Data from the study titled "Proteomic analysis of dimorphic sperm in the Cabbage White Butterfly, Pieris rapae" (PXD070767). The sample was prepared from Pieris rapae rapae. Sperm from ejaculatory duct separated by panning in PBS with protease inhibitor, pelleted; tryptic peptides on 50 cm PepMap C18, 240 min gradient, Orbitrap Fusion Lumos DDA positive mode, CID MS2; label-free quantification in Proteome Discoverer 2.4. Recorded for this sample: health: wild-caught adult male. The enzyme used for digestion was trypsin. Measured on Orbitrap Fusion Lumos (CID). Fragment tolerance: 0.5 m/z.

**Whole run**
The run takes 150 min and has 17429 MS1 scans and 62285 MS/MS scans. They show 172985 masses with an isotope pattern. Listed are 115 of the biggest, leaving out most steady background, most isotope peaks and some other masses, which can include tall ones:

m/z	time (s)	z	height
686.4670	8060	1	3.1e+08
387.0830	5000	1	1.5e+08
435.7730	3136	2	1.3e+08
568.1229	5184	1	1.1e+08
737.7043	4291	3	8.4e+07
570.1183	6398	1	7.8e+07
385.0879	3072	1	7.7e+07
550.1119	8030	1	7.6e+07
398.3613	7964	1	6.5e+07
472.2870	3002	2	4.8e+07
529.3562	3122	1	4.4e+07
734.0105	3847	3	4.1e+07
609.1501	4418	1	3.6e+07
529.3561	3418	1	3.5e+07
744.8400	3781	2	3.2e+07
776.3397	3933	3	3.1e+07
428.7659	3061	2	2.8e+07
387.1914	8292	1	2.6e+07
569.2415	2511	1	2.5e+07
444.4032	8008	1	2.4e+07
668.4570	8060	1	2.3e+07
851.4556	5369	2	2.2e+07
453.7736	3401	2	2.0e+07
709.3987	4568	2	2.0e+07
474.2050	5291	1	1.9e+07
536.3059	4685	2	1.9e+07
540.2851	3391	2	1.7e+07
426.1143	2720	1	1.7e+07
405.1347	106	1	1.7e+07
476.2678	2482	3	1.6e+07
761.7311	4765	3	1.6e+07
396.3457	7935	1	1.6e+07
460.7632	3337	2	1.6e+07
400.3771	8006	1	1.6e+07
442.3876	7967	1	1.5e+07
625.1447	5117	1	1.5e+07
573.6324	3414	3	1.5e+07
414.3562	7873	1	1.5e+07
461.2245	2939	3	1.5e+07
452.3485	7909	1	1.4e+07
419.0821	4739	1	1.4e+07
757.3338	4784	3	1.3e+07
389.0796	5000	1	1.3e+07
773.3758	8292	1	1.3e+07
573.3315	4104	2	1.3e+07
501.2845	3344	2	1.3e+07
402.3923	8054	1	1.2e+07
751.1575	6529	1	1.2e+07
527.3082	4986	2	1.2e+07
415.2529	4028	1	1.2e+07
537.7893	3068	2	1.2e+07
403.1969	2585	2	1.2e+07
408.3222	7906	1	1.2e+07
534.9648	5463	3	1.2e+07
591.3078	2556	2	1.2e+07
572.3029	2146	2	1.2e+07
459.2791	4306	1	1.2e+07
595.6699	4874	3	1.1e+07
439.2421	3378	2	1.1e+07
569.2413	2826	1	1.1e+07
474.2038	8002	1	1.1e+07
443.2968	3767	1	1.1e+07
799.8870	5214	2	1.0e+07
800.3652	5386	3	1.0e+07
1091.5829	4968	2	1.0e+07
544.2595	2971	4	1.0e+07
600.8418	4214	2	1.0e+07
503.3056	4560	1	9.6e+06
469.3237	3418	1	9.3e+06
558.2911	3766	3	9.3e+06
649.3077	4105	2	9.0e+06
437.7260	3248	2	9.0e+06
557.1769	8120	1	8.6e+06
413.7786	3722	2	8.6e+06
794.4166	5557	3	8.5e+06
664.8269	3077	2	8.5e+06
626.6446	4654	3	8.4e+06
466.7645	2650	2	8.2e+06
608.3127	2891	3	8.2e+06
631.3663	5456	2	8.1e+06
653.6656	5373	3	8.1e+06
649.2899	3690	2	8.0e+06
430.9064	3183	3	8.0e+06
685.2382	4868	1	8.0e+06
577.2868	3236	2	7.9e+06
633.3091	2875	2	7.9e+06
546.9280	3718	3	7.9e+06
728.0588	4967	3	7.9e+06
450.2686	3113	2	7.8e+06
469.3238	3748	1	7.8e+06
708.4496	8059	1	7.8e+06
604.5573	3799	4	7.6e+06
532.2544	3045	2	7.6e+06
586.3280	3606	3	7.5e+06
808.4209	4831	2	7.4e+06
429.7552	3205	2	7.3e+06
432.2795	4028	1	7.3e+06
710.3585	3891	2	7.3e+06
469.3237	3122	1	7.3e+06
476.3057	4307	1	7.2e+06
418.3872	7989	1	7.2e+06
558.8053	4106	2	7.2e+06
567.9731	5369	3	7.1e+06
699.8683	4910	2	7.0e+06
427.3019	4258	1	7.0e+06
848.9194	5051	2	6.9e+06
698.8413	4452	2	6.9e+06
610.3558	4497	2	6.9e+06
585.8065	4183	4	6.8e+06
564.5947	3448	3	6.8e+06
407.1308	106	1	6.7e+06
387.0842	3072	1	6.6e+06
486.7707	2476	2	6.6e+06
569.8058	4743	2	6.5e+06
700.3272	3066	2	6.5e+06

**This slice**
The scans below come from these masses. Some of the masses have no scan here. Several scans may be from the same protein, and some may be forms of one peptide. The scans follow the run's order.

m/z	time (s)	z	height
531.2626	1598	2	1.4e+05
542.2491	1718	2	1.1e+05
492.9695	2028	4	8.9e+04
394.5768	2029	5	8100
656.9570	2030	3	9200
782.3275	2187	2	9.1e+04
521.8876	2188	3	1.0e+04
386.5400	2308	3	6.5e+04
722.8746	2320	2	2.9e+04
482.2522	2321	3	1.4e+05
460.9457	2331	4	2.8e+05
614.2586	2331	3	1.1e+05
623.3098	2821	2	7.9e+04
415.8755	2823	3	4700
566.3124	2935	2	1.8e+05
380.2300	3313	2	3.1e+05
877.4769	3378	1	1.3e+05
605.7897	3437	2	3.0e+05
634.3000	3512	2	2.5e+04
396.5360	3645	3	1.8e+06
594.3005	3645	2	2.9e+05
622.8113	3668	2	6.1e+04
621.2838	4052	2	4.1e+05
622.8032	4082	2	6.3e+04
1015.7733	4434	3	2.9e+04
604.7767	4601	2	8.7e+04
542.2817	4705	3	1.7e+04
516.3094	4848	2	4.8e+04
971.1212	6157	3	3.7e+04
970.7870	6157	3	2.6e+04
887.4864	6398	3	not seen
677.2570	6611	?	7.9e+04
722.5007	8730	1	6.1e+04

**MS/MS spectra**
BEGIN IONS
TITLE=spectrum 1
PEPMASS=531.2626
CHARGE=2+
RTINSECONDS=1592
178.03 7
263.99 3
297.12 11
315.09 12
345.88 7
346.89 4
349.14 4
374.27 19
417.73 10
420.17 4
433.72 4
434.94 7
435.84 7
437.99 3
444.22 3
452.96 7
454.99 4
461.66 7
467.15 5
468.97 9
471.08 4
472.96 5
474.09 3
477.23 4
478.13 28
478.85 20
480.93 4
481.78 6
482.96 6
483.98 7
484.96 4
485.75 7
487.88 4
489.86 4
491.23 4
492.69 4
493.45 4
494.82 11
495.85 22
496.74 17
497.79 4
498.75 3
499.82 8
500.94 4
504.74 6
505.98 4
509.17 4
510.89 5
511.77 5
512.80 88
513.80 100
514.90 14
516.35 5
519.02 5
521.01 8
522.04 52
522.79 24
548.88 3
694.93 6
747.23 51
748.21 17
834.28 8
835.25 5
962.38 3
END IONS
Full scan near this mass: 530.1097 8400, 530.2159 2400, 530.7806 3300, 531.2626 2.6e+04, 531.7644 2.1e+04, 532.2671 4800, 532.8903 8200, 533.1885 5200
Fragment matches:
- 349.14: y3
- 420.17: y4
- 521.01: y5
- 747.23: y7
- 374.27: y7^2
- 834.28: y8
- 417.73: y8^2
- 962.38: y10
- 315.09: b4
- 297.12: b4-18
- 522.04: precursor-18^2
- 748.21: y7 13C
- 835.25: y8 13C
Peptide: VGASPETASSR (99%)
Protein: Uncharacterized protein (PIBRA_LOCUS9956, A0A9P0TRI4, Pieris brassicae)

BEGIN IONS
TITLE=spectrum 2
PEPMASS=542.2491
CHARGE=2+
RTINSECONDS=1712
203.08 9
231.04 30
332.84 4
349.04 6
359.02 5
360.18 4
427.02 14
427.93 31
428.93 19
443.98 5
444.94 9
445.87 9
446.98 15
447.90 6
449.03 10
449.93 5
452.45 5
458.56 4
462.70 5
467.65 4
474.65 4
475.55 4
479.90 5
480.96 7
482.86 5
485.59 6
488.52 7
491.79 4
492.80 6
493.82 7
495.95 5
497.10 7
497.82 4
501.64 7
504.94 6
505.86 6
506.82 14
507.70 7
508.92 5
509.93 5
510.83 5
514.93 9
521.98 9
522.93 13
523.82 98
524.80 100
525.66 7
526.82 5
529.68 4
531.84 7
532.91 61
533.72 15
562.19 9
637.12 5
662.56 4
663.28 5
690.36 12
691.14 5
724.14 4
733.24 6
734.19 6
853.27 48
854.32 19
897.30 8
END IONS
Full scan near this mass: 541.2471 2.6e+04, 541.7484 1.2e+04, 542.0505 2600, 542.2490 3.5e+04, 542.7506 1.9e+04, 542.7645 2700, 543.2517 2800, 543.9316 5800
Fragment matches:
- 446.98: y4
- 562.19: y5
- 690.36: y6
- 853.27: y7
- 427.02: y7^2
- 231.04: b2
- 521.98: b4
- 637.12: b5
- 733.24: b6-18
- 734.19: b6-17
- 203.08: a2
- 532.91: precursor-18^2
- 447.90: y4 13C
- 854.32: y7 13C
Peptide: TEYQDNVSK (99%)
Protein: Uncharacterized protein (PIBRA_LOCUS9956, A0A9P0TRI4, Pieris brassicae)

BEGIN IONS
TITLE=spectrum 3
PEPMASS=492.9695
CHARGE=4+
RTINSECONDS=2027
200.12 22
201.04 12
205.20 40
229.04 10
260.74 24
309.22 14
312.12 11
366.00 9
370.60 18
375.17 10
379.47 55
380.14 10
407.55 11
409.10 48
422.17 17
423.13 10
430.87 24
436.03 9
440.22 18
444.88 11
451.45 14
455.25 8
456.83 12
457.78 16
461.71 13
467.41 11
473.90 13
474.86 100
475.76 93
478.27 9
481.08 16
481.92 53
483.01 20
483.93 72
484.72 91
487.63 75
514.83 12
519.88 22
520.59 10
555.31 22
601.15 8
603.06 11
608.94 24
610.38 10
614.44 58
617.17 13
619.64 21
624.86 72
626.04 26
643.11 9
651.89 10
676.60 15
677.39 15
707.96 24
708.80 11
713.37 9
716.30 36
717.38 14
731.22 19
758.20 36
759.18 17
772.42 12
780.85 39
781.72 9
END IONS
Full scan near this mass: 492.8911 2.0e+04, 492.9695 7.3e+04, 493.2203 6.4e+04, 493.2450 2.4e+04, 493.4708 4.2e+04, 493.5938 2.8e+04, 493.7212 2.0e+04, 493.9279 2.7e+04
Fragment matches:
- 312.12: y2
- 409.10: y3
- 205.20: y3^2
- 519.88: y8^2
- 614.44: y15^3
- 617.17: b5
- 309.22: b5^2
- 731.22: b6
- 430.87: b7^2
- 651.89: b11^2
- 716.30: b12^2
- 780.85: b13^2
Peptide: KC[Carbamidomethyl]DVNNEAHSFEEPHR (99%)
Protein: Peptidase M12A domain-containing protein (PMACD_LOCUS12899, A0A821W6R3, Pieris macdunnoughi)

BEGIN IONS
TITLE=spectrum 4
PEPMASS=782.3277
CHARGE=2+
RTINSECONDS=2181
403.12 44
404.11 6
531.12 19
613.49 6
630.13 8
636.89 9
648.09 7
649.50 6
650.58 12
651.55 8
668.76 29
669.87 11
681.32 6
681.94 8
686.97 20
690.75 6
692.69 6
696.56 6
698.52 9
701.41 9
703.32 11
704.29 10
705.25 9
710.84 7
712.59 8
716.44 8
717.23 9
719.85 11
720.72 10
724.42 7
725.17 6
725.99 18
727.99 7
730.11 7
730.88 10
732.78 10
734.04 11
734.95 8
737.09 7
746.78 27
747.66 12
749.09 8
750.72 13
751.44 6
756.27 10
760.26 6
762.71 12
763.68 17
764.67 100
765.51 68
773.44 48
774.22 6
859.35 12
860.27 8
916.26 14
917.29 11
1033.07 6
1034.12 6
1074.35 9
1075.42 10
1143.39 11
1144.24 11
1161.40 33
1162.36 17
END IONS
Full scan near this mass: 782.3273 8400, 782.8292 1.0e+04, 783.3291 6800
Fragment matches:
- 531.12: y4
- 859.35: y7
- 916.26: y8
- 1074.35: y10
- 703.32: y13^2
- 746.78: y14^2
- 648.09: b7
- 630.13: b7-18
- 1143.39: b12-18
- 403.12: y3 or b4
- 1161.40: y11 or b12
- 773.44: precursor-18^2
- 860.27: y7 13C
Peptide: ASDESGTGPC[Carbamidomethyl]AQPMR (99%)
Protein: Uncharacterized protein (PIBRA_LOCUS9956, A0A9P0TRI4, Pieris brassicae)

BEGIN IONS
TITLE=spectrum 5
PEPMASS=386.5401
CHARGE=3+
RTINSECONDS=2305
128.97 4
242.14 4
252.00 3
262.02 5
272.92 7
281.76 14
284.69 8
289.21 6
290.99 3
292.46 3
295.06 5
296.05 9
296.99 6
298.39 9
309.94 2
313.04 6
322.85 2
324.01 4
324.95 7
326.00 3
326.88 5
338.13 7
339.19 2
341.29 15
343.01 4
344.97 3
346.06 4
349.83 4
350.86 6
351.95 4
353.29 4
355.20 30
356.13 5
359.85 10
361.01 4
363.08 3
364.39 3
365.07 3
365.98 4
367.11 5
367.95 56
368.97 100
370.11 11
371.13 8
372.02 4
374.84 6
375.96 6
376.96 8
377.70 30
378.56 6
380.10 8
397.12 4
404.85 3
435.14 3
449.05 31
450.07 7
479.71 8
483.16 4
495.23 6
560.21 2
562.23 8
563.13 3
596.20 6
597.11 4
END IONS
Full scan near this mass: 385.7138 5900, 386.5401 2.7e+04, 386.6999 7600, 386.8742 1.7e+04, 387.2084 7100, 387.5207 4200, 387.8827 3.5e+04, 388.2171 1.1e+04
Fragment matches:
- 449.05: y3
- 562.23: y4
- 281.76: y4^2
- 596.20: b6
- 298.39: b6^2
- 355.20: b7^2
- 450.07: y3 13C
- 563.13: y4 13C
Peptide: AKGPEILC[Carbamidomethyl]NR (98%)
Protein: Uncharacterized protein (PIBRA_LOCUS3586, A0A9P0X8T5, Pieris brassicae)

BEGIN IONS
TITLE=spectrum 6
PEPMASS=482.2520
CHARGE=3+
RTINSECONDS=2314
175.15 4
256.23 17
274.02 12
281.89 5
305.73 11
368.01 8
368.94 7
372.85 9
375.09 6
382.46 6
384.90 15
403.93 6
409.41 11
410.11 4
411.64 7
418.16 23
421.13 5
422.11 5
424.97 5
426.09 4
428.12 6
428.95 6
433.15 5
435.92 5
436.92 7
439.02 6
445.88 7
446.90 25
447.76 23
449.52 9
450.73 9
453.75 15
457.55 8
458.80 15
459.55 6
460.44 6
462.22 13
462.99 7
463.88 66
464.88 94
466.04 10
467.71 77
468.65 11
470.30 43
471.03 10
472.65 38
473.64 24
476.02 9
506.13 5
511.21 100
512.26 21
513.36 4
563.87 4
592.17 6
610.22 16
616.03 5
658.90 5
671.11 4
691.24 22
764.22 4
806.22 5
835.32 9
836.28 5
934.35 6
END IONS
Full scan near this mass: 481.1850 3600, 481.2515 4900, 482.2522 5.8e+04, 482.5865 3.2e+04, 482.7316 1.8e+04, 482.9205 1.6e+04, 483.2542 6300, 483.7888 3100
Fragment matches:
- 511.21: y5
- 256.23: y5^2
- 610.22: y6
- 305.73: y6^2
- 384.90: y8^2
- 764.22: b7
- 835.32: b8
- 418.16: b8^2
- 934.35: b9
- 467.71: b9^2
- 409.41: b8-18^2
- 458.80: y13^3 or b9-18^2
- 512.26: y5 13C
- 836.28: b8 13C
Peptide: AKC[Carbamidomethyl]ETSSAVPPLGK (90%)
Protein: Uncharacterized protein (PIBRA_LOCUS9956, A0A9P0TRI4, Pieris brassicae)

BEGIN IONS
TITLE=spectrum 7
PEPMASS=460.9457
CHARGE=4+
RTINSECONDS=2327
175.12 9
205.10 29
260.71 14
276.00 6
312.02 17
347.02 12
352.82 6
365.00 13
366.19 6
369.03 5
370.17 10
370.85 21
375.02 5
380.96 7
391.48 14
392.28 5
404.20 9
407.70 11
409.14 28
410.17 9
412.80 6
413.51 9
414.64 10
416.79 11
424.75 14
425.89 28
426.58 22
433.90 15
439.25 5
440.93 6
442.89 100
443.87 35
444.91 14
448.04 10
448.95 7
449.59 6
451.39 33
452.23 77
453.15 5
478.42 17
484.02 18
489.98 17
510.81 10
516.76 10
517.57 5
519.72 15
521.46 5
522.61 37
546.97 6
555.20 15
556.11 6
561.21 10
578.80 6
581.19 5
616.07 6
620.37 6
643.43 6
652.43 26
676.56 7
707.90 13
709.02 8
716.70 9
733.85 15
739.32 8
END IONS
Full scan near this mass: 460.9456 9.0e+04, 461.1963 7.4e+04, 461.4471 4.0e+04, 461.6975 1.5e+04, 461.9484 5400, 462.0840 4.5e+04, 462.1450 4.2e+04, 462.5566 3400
Against scan 3, the neutral mass is about 128.10 Da lighter. Recurring here: that scan's y2, y3 and y8^2. Shifted by that mass, divided by the ion's charge: that scan's b12^2 to 652.43 (b11^2 here), b13^2 to 716.70 (b12^2 here).
Fragment matches:
- 175.12: y1
- 312.02: y2
- 409.14: y3
- 451.39: y7^2
- 519.72: y8^2
- 733.85: y12^2
- 522.61: y13^3
- 561.21: y14^3
- 276.00: b2
- 375.02: b3
- 652.43: b11^2
- 716.70: b12^2
- 347.02: y8^3 or a3
- 555.20: y9^2 or y14-18^3
- 410.17: y3 13C
Peptide: C[Carbamidomethyl]DVNNEAHSFEEPHR (99%)
Protein: Peptidase M12A domain-containing protein (PMACD_LOCUS12899, A0A821W6R3, Pieris macdunnoughi)

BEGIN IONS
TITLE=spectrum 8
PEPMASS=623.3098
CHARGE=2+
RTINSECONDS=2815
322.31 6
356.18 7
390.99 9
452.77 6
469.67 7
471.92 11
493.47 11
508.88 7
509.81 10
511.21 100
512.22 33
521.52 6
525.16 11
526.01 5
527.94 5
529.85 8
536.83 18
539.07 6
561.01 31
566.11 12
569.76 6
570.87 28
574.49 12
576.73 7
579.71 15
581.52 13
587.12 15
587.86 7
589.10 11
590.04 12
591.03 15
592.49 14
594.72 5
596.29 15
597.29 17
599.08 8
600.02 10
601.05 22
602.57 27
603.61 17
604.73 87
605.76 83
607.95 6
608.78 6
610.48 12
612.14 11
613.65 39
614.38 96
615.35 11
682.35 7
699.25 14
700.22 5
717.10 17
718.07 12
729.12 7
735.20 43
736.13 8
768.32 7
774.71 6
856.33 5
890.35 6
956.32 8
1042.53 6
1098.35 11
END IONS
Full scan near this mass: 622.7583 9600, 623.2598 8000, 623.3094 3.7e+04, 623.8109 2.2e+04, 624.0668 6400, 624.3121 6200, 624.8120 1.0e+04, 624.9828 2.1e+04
Relative to scan 6, the neutral mass is about 199.13 Da lighter. Shared peaks include scan 6's y5 and y6. Moved by the same mass: that scan's b9 to 735.20 (b7 here).
Fragment matches:
- 511.21: y5
- 610.48: y6
- 768.32: y8
- 956.32: y10
- 390.99: b3
- 735.20: b7
- 1042.53: b10
- 717.10: b7-18
- 614.38: precursor-18^2
- 512.22: y5 13C
- 736.13: b7 13C
Peptide: C[Carbamidomethyl]ETSSAVPPLGK (99%)
Protein: Uncharacterized protein (PIBRA_LOCUS9956, A0A9P0TRI4, Pieris brassicae)

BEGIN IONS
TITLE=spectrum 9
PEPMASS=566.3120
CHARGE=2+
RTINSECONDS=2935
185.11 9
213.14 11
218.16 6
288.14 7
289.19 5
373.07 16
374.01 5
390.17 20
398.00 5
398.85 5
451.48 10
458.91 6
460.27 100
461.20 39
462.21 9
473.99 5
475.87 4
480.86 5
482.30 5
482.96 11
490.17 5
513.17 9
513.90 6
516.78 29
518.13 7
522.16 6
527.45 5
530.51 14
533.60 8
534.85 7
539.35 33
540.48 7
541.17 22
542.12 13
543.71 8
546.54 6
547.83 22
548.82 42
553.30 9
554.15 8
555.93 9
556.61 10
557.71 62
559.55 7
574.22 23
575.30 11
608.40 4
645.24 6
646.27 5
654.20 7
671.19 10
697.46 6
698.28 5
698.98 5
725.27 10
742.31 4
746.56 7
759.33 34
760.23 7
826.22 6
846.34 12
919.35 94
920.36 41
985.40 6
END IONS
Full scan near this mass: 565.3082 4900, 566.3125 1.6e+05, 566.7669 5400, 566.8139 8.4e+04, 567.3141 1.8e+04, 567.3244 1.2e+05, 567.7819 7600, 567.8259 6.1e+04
Fragment matches:
- 218.16: y2
- 390.17: y4
- 461.20: y5
- 574.22: y6
- 645.24: y7
- 759.33: y8
- 919.35: y9
- 460.27: y9^2
- 516.78: y10^2
- 213.14: b2
- 373.07: b3
- 671.19: b6
- 985.40: b10
- 541.17: b5-17
- 654.20: b6-17
- 725.27: b7-17
- 826.22: b8-17
- 185.11: a2
- 374.01: b3 13C
- 462.21: y5 13C
- 575.30: y6 13C
- 760.23: y8 13C
- 920.36: y9 13C
Peptide: VLC[Carbamidomethyl]NAIATAAK (50%) or VLC[Carbamidomethyl]NALATAAK (50%)
The I/L forms fit the peaks equally well.
Protein: Uncharacterized protein (PIBRA_LOCUS3586, A0A9P0X8T5, Pieris brassicae)

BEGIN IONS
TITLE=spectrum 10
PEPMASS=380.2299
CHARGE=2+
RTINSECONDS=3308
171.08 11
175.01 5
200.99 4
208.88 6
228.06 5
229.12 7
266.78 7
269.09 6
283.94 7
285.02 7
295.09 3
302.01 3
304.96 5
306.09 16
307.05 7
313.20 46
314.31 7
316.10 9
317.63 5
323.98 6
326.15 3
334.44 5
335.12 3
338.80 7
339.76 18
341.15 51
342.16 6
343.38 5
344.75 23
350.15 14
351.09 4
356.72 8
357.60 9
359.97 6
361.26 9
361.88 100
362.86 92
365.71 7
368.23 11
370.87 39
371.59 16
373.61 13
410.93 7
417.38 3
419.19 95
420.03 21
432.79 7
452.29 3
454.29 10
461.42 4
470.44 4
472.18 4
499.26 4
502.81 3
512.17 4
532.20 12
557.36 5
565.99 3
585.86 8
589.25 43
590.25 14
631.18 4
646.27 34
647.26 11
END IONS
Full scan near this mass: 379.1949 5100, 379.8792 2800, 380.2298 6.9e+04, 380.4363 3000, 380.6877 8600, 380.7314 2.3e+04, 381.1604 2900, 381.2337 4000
Fragment matches:
- 175.01: y1
- 306.09: y2
- 419.19: y3
- 532.20: y4
- 589.25: y5
- 646.27: y6
- 171.08: b2
- 228.06: b3
- 341.15: b4
- 454.29: b5
- 370.87: precursor-18^2
- 420.03: y3 13C
- 590.25: y5 13C
- 647.26: y6 13C
Peptide: LGGIIMR (99%)
Protein: Uncharacterized protein (PIBRA_LOCUS9956, A0A9P0TRI4, Pieris brassicae)

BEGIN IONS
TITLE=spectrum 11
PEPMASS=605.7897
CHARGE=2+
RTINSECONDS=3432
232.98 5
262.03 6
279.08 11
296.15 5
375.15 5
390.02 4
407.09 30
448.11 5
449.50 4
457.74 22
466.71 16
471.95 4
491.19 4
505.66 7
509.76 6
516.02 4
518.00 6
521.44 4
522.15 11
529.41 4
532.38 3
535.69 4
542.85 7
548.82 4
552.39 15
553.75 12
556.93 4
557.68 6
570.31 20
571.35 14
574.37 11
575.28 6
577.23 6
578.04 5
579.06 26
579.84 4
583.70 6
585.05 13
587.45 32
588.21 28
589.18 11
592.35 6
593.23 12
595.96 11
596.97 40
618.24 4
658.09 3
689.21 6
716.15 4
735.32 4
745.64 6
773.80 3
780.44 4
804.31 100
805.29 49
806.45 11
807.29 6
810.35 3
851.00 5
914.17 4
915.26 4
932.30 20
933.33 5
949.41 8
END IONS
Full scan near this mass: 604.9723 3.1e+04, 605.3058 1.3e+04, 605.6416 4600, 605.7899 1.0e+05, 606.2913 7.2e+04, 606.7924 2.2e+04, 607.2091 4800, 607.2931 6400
Fragment matches:
- 262.03: y2
- 375.15: y3
- 522.15: y4
- 593.23: y5
- 804.31: y7
- 466.71: y8^2
- 279.08: b2
- 407.09: b3
- 618.24: b5
- 689.21: b6
- 949.41: b8
- 457.74: y8-18^2
- 390.02: b3-17
- 932.30: y8 or b8-17
- 596.97: precursor-18^2
- 805.29: y7 13C
Peptide: YDQPNAFLDK (99%)
Protein: Uncharacterized protein (PIBRA_LOCUS9956, A0A9P0TRI4, Pieris brassicae)

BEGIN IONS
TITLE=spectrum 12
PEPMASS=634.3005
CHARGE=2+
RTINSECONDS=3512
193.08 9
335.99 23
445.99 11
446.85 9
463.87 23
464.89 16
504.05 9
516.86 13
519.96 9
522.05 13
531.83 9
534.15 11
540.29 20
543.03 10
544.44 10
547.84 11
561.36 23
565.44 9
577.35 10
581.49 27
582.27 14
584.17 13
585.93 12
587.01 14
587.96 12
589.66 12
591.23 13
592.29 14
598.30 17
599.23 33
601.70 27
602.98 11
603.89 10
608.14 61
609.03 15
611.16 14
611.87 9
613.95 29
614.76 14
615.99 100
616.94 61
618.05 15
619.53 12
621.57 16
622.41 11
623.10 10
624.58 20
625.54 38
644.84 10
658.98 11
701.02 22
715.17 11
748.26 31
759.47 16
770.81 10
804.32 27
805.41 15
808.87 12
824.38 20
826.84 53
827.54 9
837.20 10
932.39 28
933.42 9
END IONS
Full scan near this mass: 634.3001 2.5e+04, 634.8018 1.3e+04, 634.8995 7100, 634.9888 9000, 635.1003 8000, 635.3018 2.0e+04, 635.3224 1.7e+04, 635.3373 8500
Fragment matches: nothing assigned
Peptide: unassigned

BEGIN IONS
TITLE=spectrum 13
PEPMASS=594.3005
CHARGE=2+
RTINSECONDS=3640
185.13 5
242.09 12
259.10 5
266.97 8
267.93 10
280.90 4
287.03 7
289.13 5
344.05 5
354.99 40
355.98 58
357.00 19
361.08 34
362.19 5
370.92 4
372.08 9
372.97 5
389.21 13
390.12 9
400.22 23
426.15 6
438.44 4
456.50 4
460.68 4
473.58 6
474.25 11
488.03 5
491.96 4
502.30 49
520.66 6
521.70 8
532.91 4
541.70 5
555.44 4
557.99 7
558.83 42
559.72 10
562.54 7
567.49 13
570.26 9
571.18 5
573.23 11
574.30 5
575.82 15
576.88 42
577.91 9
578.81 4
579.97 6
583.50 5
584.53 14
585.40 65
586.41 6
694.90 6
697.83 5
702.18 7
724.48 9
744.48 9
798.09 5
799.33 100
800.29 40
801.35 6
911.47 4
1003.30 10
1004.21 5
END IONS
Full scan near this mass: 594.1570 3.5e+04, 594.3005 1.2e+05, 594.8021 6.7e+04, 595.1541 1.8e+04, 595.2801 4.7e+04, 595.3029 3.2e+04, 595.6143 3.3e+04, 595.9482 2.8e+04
Fragment matches:
- 289.13: y2
- 426.15: y3
- 702.18: y5
- 799.33: y6
- 400.22: y6^2
- 1003.30: y8
- 502.30: y8^2
- 558.83: y9^2
- 185.13: b2
- 242.09: b3
- 389.21: b4
- 744.48: b7-18
- 585.40: precursor-18^2
- 800.29: y6 13C
- 1004.21: y8 13C
Peptide: ALGFPFEHNR (99%)
Protein: Peptidase M12A domain-containing protein (PMACD_LOCUS12899, A0A821W6R3, Pieris macdunnoughi)

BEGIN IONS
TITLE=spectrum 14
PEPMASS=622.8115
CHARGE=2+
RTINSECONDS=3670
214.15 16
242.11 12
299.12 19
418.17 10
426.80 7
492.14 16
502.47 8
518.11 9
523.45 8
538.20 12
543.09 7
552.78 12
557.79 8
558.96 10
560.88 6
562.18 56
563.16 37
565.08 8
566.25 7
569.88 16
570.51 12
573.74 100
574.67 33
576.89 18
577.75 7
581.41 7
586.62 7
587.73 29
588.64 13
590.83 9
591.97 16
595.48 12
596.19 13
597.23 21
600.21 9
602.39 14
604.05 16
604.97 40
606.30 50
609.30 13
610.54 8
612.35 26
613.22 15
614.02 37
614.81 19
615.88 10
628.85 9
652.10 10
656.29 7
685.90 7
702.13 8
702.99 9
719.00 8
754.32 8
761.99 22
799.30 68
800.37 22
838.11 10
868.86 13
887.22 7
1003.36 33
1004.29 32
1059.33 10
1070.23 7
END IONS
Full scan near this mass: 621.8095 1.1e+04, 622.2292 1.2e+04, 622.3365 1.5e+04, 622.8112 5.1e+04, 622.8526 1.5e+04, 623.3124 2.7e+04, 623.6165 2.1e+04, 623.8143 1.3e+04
Fragment matches:
- 702.13: y5
- 799.30: y6
- 1003.36: y8
- 502.47: y8^2
- 558.96: y9^2
- 242.11: b2
- 299.12: b3
- 543.09: b5
- 1070.23: b9
- 538.20: y4-17
- 214.15: a2
- 418.17: a4
- 614.02: precursor-18^2
- 800.37: y6 13C
Peptide: [Carbamidomethyl]-ALGFPFEHNR (35%) or anything else (65%)
Protein: Peptidase M12A domain-containing protein (PMACD_LOCUS12899, A0A821W6R3, Pieris macdunnoughi), if the peptide is right

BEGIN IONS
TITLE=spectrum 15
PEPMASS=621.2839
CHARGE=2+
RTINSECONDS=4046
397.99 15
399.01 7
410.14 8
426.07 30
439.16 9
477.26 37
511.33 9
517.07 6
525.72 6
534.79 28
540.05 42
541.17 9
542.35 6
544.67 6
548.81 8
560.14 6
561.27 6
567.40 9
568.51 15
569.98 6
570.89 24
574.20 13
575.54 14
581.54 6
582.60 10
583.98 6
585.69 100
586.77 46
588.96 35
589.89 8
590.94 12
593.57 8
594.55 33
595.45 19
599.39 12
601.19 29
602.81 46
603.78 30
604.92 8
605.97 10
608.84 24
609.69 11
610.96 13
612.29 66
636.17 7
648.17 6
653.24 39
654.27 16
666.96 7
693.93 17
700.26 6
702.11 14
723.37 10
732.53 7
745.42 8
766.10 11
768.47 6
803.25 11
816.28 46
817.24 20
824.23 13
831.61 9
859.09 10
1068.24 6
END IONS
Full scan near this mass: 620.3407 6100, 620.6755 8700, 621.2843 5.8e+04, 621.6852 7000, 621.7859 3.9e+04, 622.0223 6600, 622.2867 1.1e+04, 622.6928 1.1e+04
Fragment matches:
- 439.16: y3
- 540.05: y4
- 653.24: y5
- 816.28: y6
- 477.26: y7^2
- 1068.24: y8
- 534.79: y8^2
- 426.07: b3
- 588.96: b4
- 702.11: b5
- 803.25: b6
- 636.17: y5-17
- 397.99: a3
- 612.29: precursor-18^2
- 541.17: y4 13C
- 589.89: b4 13C
- 654.27: y5 13C
- 817.24: y6 13C
Peptide: [Acetyl]-MDHYLTTYR (99%)
Protein: Uncharacterized protein (PIBRA_LOCUS9956, A0A9P0TRI4, Pieris brassicae)

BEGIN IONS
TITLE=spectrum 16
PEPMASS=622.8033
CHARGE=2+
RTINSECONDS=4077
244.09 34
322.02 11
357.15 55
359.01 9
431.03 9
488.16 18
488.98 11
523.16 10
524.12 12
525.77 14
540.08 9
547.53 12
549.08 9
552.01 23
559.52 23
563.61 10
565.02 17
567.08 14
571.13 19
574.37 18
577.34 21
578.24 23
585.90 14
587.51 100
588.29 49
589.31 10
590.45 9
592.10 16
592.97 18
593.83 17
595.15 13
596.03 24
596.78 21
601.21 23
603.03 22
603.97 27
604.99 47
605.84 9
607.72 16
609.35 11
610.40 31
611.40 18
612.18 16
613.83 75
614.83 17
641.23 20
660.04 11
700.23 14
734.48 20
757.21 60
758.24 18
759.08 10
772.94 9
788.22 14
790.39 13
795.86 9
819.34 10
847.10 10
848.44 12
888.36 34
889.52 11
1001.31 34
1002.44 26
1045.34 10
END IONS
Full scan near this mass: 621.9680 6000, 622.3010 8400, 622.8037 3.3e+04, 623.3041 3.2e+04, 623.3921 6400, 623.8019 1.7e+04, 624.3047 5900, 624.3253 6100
Fragment matches:
- 359.01: y3
- 603.03: y5
- 700.23: y6
- 757.21: y7
- 888.36: y8
- 357.15: b3
- 488.16: b4
- 244.09: y2 or b2
- 1001.31: y9 or b9
- 613.83: precursor-18^2
- 758.24: y7 13C
- 889.52: y8 13C
Peptide: NELMGPMLDPK (65%) or NEIMGPMLDPK (35%)
The I/L forms fit the peaks equally well.
Protein: Uncharacterized protein (PIBRA_LOCUS9956, A0A9P0TRI4, Pieris brassicae)

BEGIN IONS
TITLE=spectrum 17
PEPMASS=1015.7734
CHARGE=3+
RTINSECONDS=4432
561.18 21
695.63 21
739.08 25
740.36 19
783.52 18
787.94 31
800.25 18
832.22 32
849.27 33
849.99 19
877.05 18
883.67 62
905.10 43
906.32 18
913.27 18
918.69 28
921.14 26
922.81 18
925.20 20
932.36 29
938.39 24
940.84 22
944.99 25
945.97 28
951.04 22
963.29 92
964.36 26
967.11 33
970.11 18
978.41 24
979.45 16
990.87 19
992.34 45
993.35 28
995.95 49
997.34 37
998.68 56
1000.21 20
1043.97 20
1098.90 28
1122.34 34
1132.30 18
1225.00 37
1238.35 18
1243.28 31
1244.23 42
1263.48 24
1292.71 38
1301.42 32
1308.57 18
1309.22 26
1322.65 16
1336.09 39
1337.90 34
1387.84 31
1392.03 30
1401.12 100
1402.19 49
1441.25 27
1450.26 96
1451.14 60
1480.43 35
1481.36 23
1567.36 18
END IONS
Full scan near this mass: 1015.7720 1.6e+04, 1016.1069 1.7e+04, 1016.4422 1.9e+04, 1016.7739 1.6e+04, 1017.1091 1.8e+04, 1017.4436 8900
Fragment matches:
- 561.18: y5
- 849.27: y7
- 1122.34: y9
- 1480.43: y12
- 913.27: b7
- 783.52: b13^2
- 905.10: b15^2
- 1098.90: b18^2
- 1243.28: b20^2
- 1336.09: b22^2
- 1450.26: b24^2
- 940.84: y16-18^2
- 1481.36: y12 13C
Peptide: IC[Carbamidomethyl]EKPWVYADMTADENLC[Carbamidomethyl]C[Carbamidomethyl]QDAEVK (90%)
Protein: Uncharacterized protein (PIBRA_LOCUS3586, A0A9P0X8T5, Pieris brassicae)

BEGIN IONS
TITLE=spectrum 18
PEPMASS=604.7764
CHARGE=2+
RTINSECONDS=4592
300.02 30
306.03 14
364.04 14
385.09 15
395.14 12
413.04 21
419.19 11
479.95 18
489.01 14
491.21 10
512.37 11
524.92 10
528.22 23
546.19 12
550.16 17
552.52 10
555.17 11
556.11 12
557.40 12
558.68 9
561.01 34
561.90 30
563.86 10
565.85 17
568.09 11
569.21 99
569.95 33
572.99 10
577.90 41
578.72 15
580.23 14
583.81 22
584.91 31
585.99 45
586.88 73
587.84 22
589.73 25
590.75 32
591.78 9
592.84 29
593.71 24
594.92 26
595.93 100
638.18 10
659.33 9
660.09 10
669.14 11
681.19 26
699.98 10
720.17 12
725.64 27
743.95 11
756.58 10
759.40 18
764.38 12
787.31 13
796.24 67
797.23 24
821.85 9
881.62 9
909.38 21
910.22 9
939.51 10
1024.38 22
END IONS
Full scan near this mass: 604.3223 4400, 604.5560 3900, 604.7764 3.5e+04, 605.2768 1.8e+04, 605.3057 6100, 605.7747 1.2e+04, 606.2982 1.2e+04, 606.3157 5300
Fragment matches:
- 306.03: y2
- 419.19: y3
- 550.16: y4
- 681.19: y5
- 796.24: y6
- 909.38: y7
- 1024.38: y8
- 300.02: b3
- 413.04: b4
- 528.22: b5
- 395.14: b4-18
- 385.09: a4
- 595.93: precursor-18^2
- 797.23: y6 13C
- 910.22: y7 13C
Peptide: SPDIDMMIMR (99%)
Protein: Peptidase M12A domain-containing protein (PMACD_LOCUS12899, A0A821W6R3, Pieris macdunnoughi)

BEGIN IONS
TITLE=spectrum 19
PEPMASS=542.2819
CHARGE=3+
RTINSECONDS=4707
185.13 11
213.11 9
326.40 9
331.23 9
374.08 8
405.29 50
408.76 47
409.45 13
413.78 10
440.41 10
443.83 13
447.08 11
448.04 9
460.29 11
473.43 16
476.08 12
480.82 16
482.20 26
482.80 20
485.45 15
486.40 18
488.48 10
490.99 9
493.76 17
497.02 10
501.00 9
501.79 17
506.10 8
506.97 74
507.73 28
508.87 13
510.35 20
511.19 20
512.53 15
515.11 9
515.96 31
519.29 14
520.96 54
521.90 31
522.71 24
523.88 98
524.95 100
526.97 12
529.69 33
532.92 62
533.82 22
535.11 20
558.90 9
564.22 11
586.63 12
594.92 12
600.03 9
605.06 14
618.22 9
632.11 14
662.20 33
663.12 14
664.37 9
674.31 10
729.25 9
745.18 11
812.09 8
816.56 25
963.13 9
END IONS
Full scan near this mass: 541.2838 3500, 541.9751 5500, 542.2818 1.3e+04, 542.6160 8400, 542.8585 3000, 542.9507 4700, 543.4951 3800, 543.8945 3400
Fragment matches:
- 476.08: y4
- 605.06: y5
- 662.20: y6
- 405.29: y7^2
- 532.92: y10^2
- 816.56: b8
- 408.76: b8^2
- 482.20: b9^2
Peptide: KATIFALAFGEDADR (80%) or anything else (20%)
Protein: GTPase-activating protein (PIBRA_LOCUS3555, A0A9P0T6F7, Pieris brassicae), if the peptide is right

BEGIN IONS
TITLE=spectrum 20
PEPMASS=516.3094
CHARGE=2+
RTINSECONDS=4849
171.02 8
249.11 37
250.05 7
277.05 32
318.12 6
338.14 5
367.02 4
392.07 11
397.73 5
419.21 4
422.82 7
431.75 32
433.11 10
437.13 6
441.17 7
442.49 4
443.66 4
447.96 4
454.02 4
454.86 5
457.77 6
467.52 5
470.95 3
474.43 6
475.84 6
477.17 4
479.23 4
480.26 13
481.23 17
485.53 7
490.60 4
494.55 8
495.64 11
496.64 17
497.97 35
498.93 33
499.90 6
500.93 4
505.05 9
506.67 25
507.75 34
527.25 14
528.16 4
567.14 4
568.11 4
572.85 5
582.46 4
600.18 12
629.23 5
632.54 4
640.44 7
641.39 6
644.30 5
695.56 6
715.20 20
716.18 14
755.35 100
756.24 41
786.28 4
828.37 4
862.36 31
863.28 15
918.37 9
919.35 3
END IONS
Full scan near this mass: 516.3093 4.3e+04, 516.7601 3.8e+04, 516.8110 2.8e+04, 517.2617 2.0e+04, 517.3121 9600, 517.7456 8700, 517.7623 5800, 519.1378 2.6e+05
Fragment matches:
- 527.25: y5
- 640.44: y6
- 755.35: y7
- 918.37: y8
- 277.05: b2
- 392.07: b3
- 505.05: b4
- 715.20: b6
- 828.37: b7
- 249.11: a2
- 477.17: a4
- 507.75: precursor-18^2
- 528.16: y5 13C
- 756.24: y7 13C
- 919.35: y8 13C
Peptide: IYDLPILGK (99%)
Protein: Nucleoside phosphorylase domain-containing protein (PIBRA_LOCUS6461, A0A9P0TJW8, Pieris brassicae)

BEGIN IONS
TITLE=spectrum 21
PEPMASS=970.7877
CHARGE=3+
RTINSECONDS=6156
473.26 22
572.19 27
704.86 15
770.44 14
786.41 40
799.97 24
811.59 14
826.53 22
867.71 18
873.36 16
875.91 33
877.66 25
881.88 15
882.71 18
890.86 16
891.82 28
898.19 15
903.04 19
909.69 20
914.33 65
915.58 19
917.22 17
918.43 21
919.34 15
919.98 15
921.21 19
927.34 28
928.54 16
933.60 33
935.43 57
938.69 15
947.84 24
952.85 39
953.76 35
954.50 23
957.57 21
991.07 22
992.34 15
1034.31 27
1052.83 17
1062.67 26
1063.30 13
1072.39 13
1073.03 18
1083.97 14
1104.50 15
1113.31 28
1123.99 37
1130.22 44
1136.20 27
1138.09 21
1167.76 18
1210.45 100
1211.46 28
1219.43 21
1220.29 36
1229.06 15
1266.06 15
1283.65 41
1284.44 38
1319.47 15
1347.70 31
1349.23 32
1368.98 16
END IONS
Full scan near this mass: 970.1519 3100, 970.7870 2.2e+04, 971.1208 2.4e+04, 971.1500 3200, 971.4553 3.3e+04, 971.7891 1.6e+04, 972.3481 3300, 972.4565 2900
Fragment matches:
- 473.26: y5
- 572.19: y6
- 786.41: y8
- 914.33: y9
- 875.91: y16^2
- 991.07: y18^2
- 1072.39: y19^2
- 1130.22: y20^2
- 1283.65: y22^2
- 1319.47: y23^2
- 1347.70: y24^2
- 811.59: b14^2
- 1062.67: b18^2
- 1113.31: b19^2
- 1219.43: b21^2
- 1104.50: b19-18^2
- 1210.45: y21^2 or b21-18^2
Peptide: TDGAFC[Carbamidomethyl]DYTESDKMDFLQTLVGLGVK (99%)
Protein: Nucleoside phosphorylase domain-containing protein (PIBRA_LOCUS6461, A0A9P0TJW8, Pieris brassicae)

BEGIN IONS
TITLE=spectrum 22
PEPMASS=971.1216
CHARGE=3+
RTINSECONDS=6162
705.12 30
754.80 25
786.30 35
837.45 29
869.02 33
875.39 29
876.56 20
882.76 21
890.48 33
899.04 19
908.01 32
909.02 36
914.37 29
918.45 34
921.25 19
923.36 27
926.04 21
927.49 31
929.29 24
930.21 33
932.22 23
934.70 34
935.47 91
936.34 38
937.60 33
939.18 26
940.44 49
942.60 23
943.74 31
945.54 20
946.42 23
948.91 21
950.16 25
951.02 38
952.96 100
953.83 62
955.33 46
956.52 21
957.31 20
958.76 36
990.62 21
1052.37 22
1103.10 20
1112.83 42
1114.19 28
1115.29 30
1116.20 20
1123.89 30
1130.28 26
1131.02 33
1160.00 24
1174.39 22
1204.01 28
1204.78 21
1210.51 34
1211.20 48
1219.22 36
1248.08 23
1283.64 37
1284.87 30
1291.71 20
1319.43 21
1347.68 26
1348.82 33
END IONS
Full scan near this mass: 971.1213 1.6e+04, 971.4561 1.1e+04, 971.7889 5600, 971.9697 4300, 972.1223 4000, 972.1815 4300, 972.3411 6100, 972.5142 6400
Fragment matches:
- 786.30: y8
- 940.44: y17^2
- 1130.28: y20^2
- 1283.64: y22^2
- 1319.43: y23^2
- 1347.68: y24^2
- 899.04: y24^3
- 930.21: b8
- 869.02: b15^2
- 942.60: b16^2
- 1248.08: b22^2
- 1210.51: y21^2 or b21-18^2
Peptide: TDGAFC[Carbamidomethyl]DYTESDKMDFLQTLVGLGVK with an M+1 precursor (99%)
Protein: Nucleoside phosphorylase domain-containing protein (PIBRA_LOCUS6461, A0A9P0TJW8, Pieris brassicae)

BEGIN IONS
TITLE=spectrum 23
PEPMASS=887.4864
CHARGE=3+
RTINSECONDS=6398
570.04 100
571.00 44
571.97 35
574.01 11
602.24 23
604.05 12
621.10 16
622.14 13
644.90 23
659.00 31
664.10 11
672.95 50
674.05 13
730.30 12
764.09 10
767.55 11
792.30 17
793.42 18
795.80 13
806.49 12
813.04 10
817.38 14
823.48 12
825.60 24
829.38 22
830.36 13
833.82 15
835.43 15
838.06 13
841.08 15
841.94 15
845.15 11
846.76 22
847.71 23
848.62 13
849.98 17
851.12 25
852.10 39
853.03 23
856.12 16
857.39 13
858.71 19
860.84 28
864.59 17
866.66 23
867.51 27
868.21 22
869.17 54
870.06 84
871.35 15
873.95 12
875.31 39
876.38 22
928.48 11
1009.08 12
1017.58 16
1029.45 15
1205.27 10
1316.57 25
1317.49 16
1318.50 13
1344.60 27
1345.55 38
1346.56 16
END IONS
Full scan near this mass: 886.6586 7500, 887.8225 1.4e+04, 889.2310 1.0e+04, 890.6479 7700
Fragment matches:
- 730.30: y6
- 829.38: y7
- 928.48: y8
- 1029.45: y9
- 1344.60: y12
- 672.95: y12^2
- 1316.57: b13
- 659.00: b13^2
- 830.36: y7 13C
- 1317.49: b13 13C
Peptide: VGPVLC[Carbamidomethyl]VNHGIGIPSMTVVLEEVLK (80%) or anything else (20%)
Protein: Nucleoside phosphorylase domain-containing protein (PIBRA_LOCUS6461, A0A9P0TJW8, Pieris brassicae), if the peptide is right

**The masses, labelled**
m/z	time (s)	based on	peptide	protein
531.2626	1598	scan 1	VGASPETASSR	Uncharacterized protein (A0A9P0TRI4)
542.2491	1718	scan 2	TEYQDNVSK	Uncharacterized protein (A0A9P0TRI4)
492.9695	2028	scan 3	KC[Carbamidomethyl]DVNNEAHSFEEPHR	Peptidase M12A domain-containing protein (A0A821W6R3)
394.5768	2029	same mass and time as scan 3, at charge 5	KC[Carbamidomethyl]DVNNEAHSFEEPHR	Peptidase M12A domain-containing protein (A0A821W6R3)
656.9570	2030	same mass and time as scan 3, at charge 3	KC[Carbamidomethyl]DVNNEAHSFEEPHR	Peptidase M12A domain-containing protein (A0A821W6R3)
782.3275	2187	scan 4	ASDESGTGPC[Carbamidomethyl]AQPMR	Uncharacterized protein (A0A9P0TRI4)
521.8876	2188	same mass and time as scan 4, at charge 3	ASDESGTGPC[Carbamidomethyl]AQPMR	Uncharacterized protein (A0A9P0TRI4)
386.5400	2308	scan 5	AKGPEILC[Carbamidomethyl]NR	Uncharacterized protein (A0A9P0X8T5)
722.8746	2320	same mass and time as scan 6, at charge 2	AKC[Carbamidomethyl]ETSSAVPPLGK	Uncharacterized protein (A0A9P0TRI4)
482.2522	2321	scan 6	AKC[Carbamidomethyl]ETSSAVPPLGK	Uncharacterized protein (A0A9P0TRI4)
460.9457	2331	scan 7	C[Carbamidomethyl]DVNNEAHSFEEPHR	Peptidase M12A domain-containing protein (A0A821W6R3)
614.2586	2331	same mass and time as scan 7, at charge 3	C[Carbamidomethyl]DVNNEAHSFEEPHR	Peptidase M12A domain-containing protein (A0A821W6R3)
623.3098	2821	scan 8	C[Carbamidomethyl]ETSSAVPPLGK	Uncharacterized protein (A0A9P0TRI4)
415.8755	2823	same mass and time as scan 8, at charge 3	C[Carbamidomethyl]ETSSAVPPLGK	Uncharacterized protein (A0A9P0TRI4)
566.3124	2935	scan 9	VLC[Carbamidomethyl]NAIATAAK (I or L uncertain)	Uncharacterized protein (A0A9P0X8T5)
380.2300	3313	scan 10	LGGIIMR	Uncharacterized protein (A0A9P0TRI4)
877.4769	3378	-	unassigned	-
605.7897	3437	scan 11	YDQPNAFLDK	Uncharacterized protein (A0A9P0TRI4)
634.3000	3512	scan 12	unassigned	-
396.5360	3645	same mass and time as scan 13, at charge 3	ALGFPFEHNR	Peptidase M12A domain-containing protein (A0A821W6R3)
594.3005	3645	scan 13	ALGFPFEHNR	Peptidase M12A domain-containing protein (A0A821W6R3)
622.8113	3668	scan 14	[Carbamidomethyl]-ALGFPFEHNR (only a guess)	Peptidase M12A domain-containing protein (A0A821W6R3), if the peptide is right
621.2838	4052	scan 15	[Acetyl]-MDHYLTTYR	Uncharacterized protein (A0A9P0TRI4)
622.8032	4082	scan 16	NELMGPMLDPK (I or L uncertain)	Uncharacterized protein (A0A9P0TRI4)
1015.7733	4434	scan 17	IC[Carbamidomethyl]EKPWVYADMTADENLC[Carbamidomethyl]C[Carbamidomethyl]QDAEVK	Uncharacterized protein (A0A9P0X8T5)
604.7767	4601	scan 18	SPDIDMMIMR	Peptidase M12A domain-containing protein (A0A821W6R3)
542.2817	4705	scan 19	KATIFALAFGEDADR (uncertain)	GTPase-activating protein (A0A9P0T6F7), if the peptide is right
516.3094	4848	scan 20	IYDLPILGK	Nucleoside phosphorylase domain-containing protein (A0A9P0TJW8)
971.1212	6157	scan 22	TDGAFC[Carbamidomethyl]DYTESDKMDFLQTLVGLGVK with an M+1 precursor	Nucleoside phosphorylase domain-containing protein (A0A9P0TJW8)
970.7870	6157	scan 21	TDGAFC[Carbamidomethyl]DYTESDKMDFLQTLVGLGVK	Nucleoside phosphorylase domain-containing protein (A0A9P0TJW8)
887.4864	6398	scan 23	VGPVLC[Carbamidomethyl]VNHGIGIPSMTVVLEEVLK (uncertain)	Nucleoside phosphorylase domain-containing protein (A0A9P0TJW8), if the peptide is right
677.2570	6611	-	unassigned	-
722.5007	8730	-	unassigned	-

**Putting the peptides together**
- Scans 1, 2, 4, 6, 8, 10, 11, 15 and 16: 9 peptides of Uncharacterized protein (PIBRA_LOCUS9956, A0A9P0TRI4, Pieris brassicae). These scans cover residues 1-9, 75-85, 91-111, 163-177 and 209-238 of its 244 residues.
- Scans 3, 7, 13 and 18: 4 peptides of Peptidase M12A domain-containing protein (PMACD_LOCUS12899, A0A821W6R3, Pieris macdunnoughi). These scans cover residues 96-111 and 121-140 of its 209 residues. Scan 14 may belong here too.
- Scans 5, 9 and 17: 3 peptides of Uncharacterized protein (PIBRA_LOCUS3586, A0A9P0X8T5, Pieris brassicae). These scans cover residues 75-95 and 110-134 of its 149 residues.
- Scans 20, 21 and 22: 2 peptides of Nucleoside phosphorylase domain-containing protein (PIBRA_LOCUS6461, A0A9P0TJW8, Pieris brassicae). These scans cover residues 225-233 and 278-303 of its 369 residues. Scan 23 may belong here too.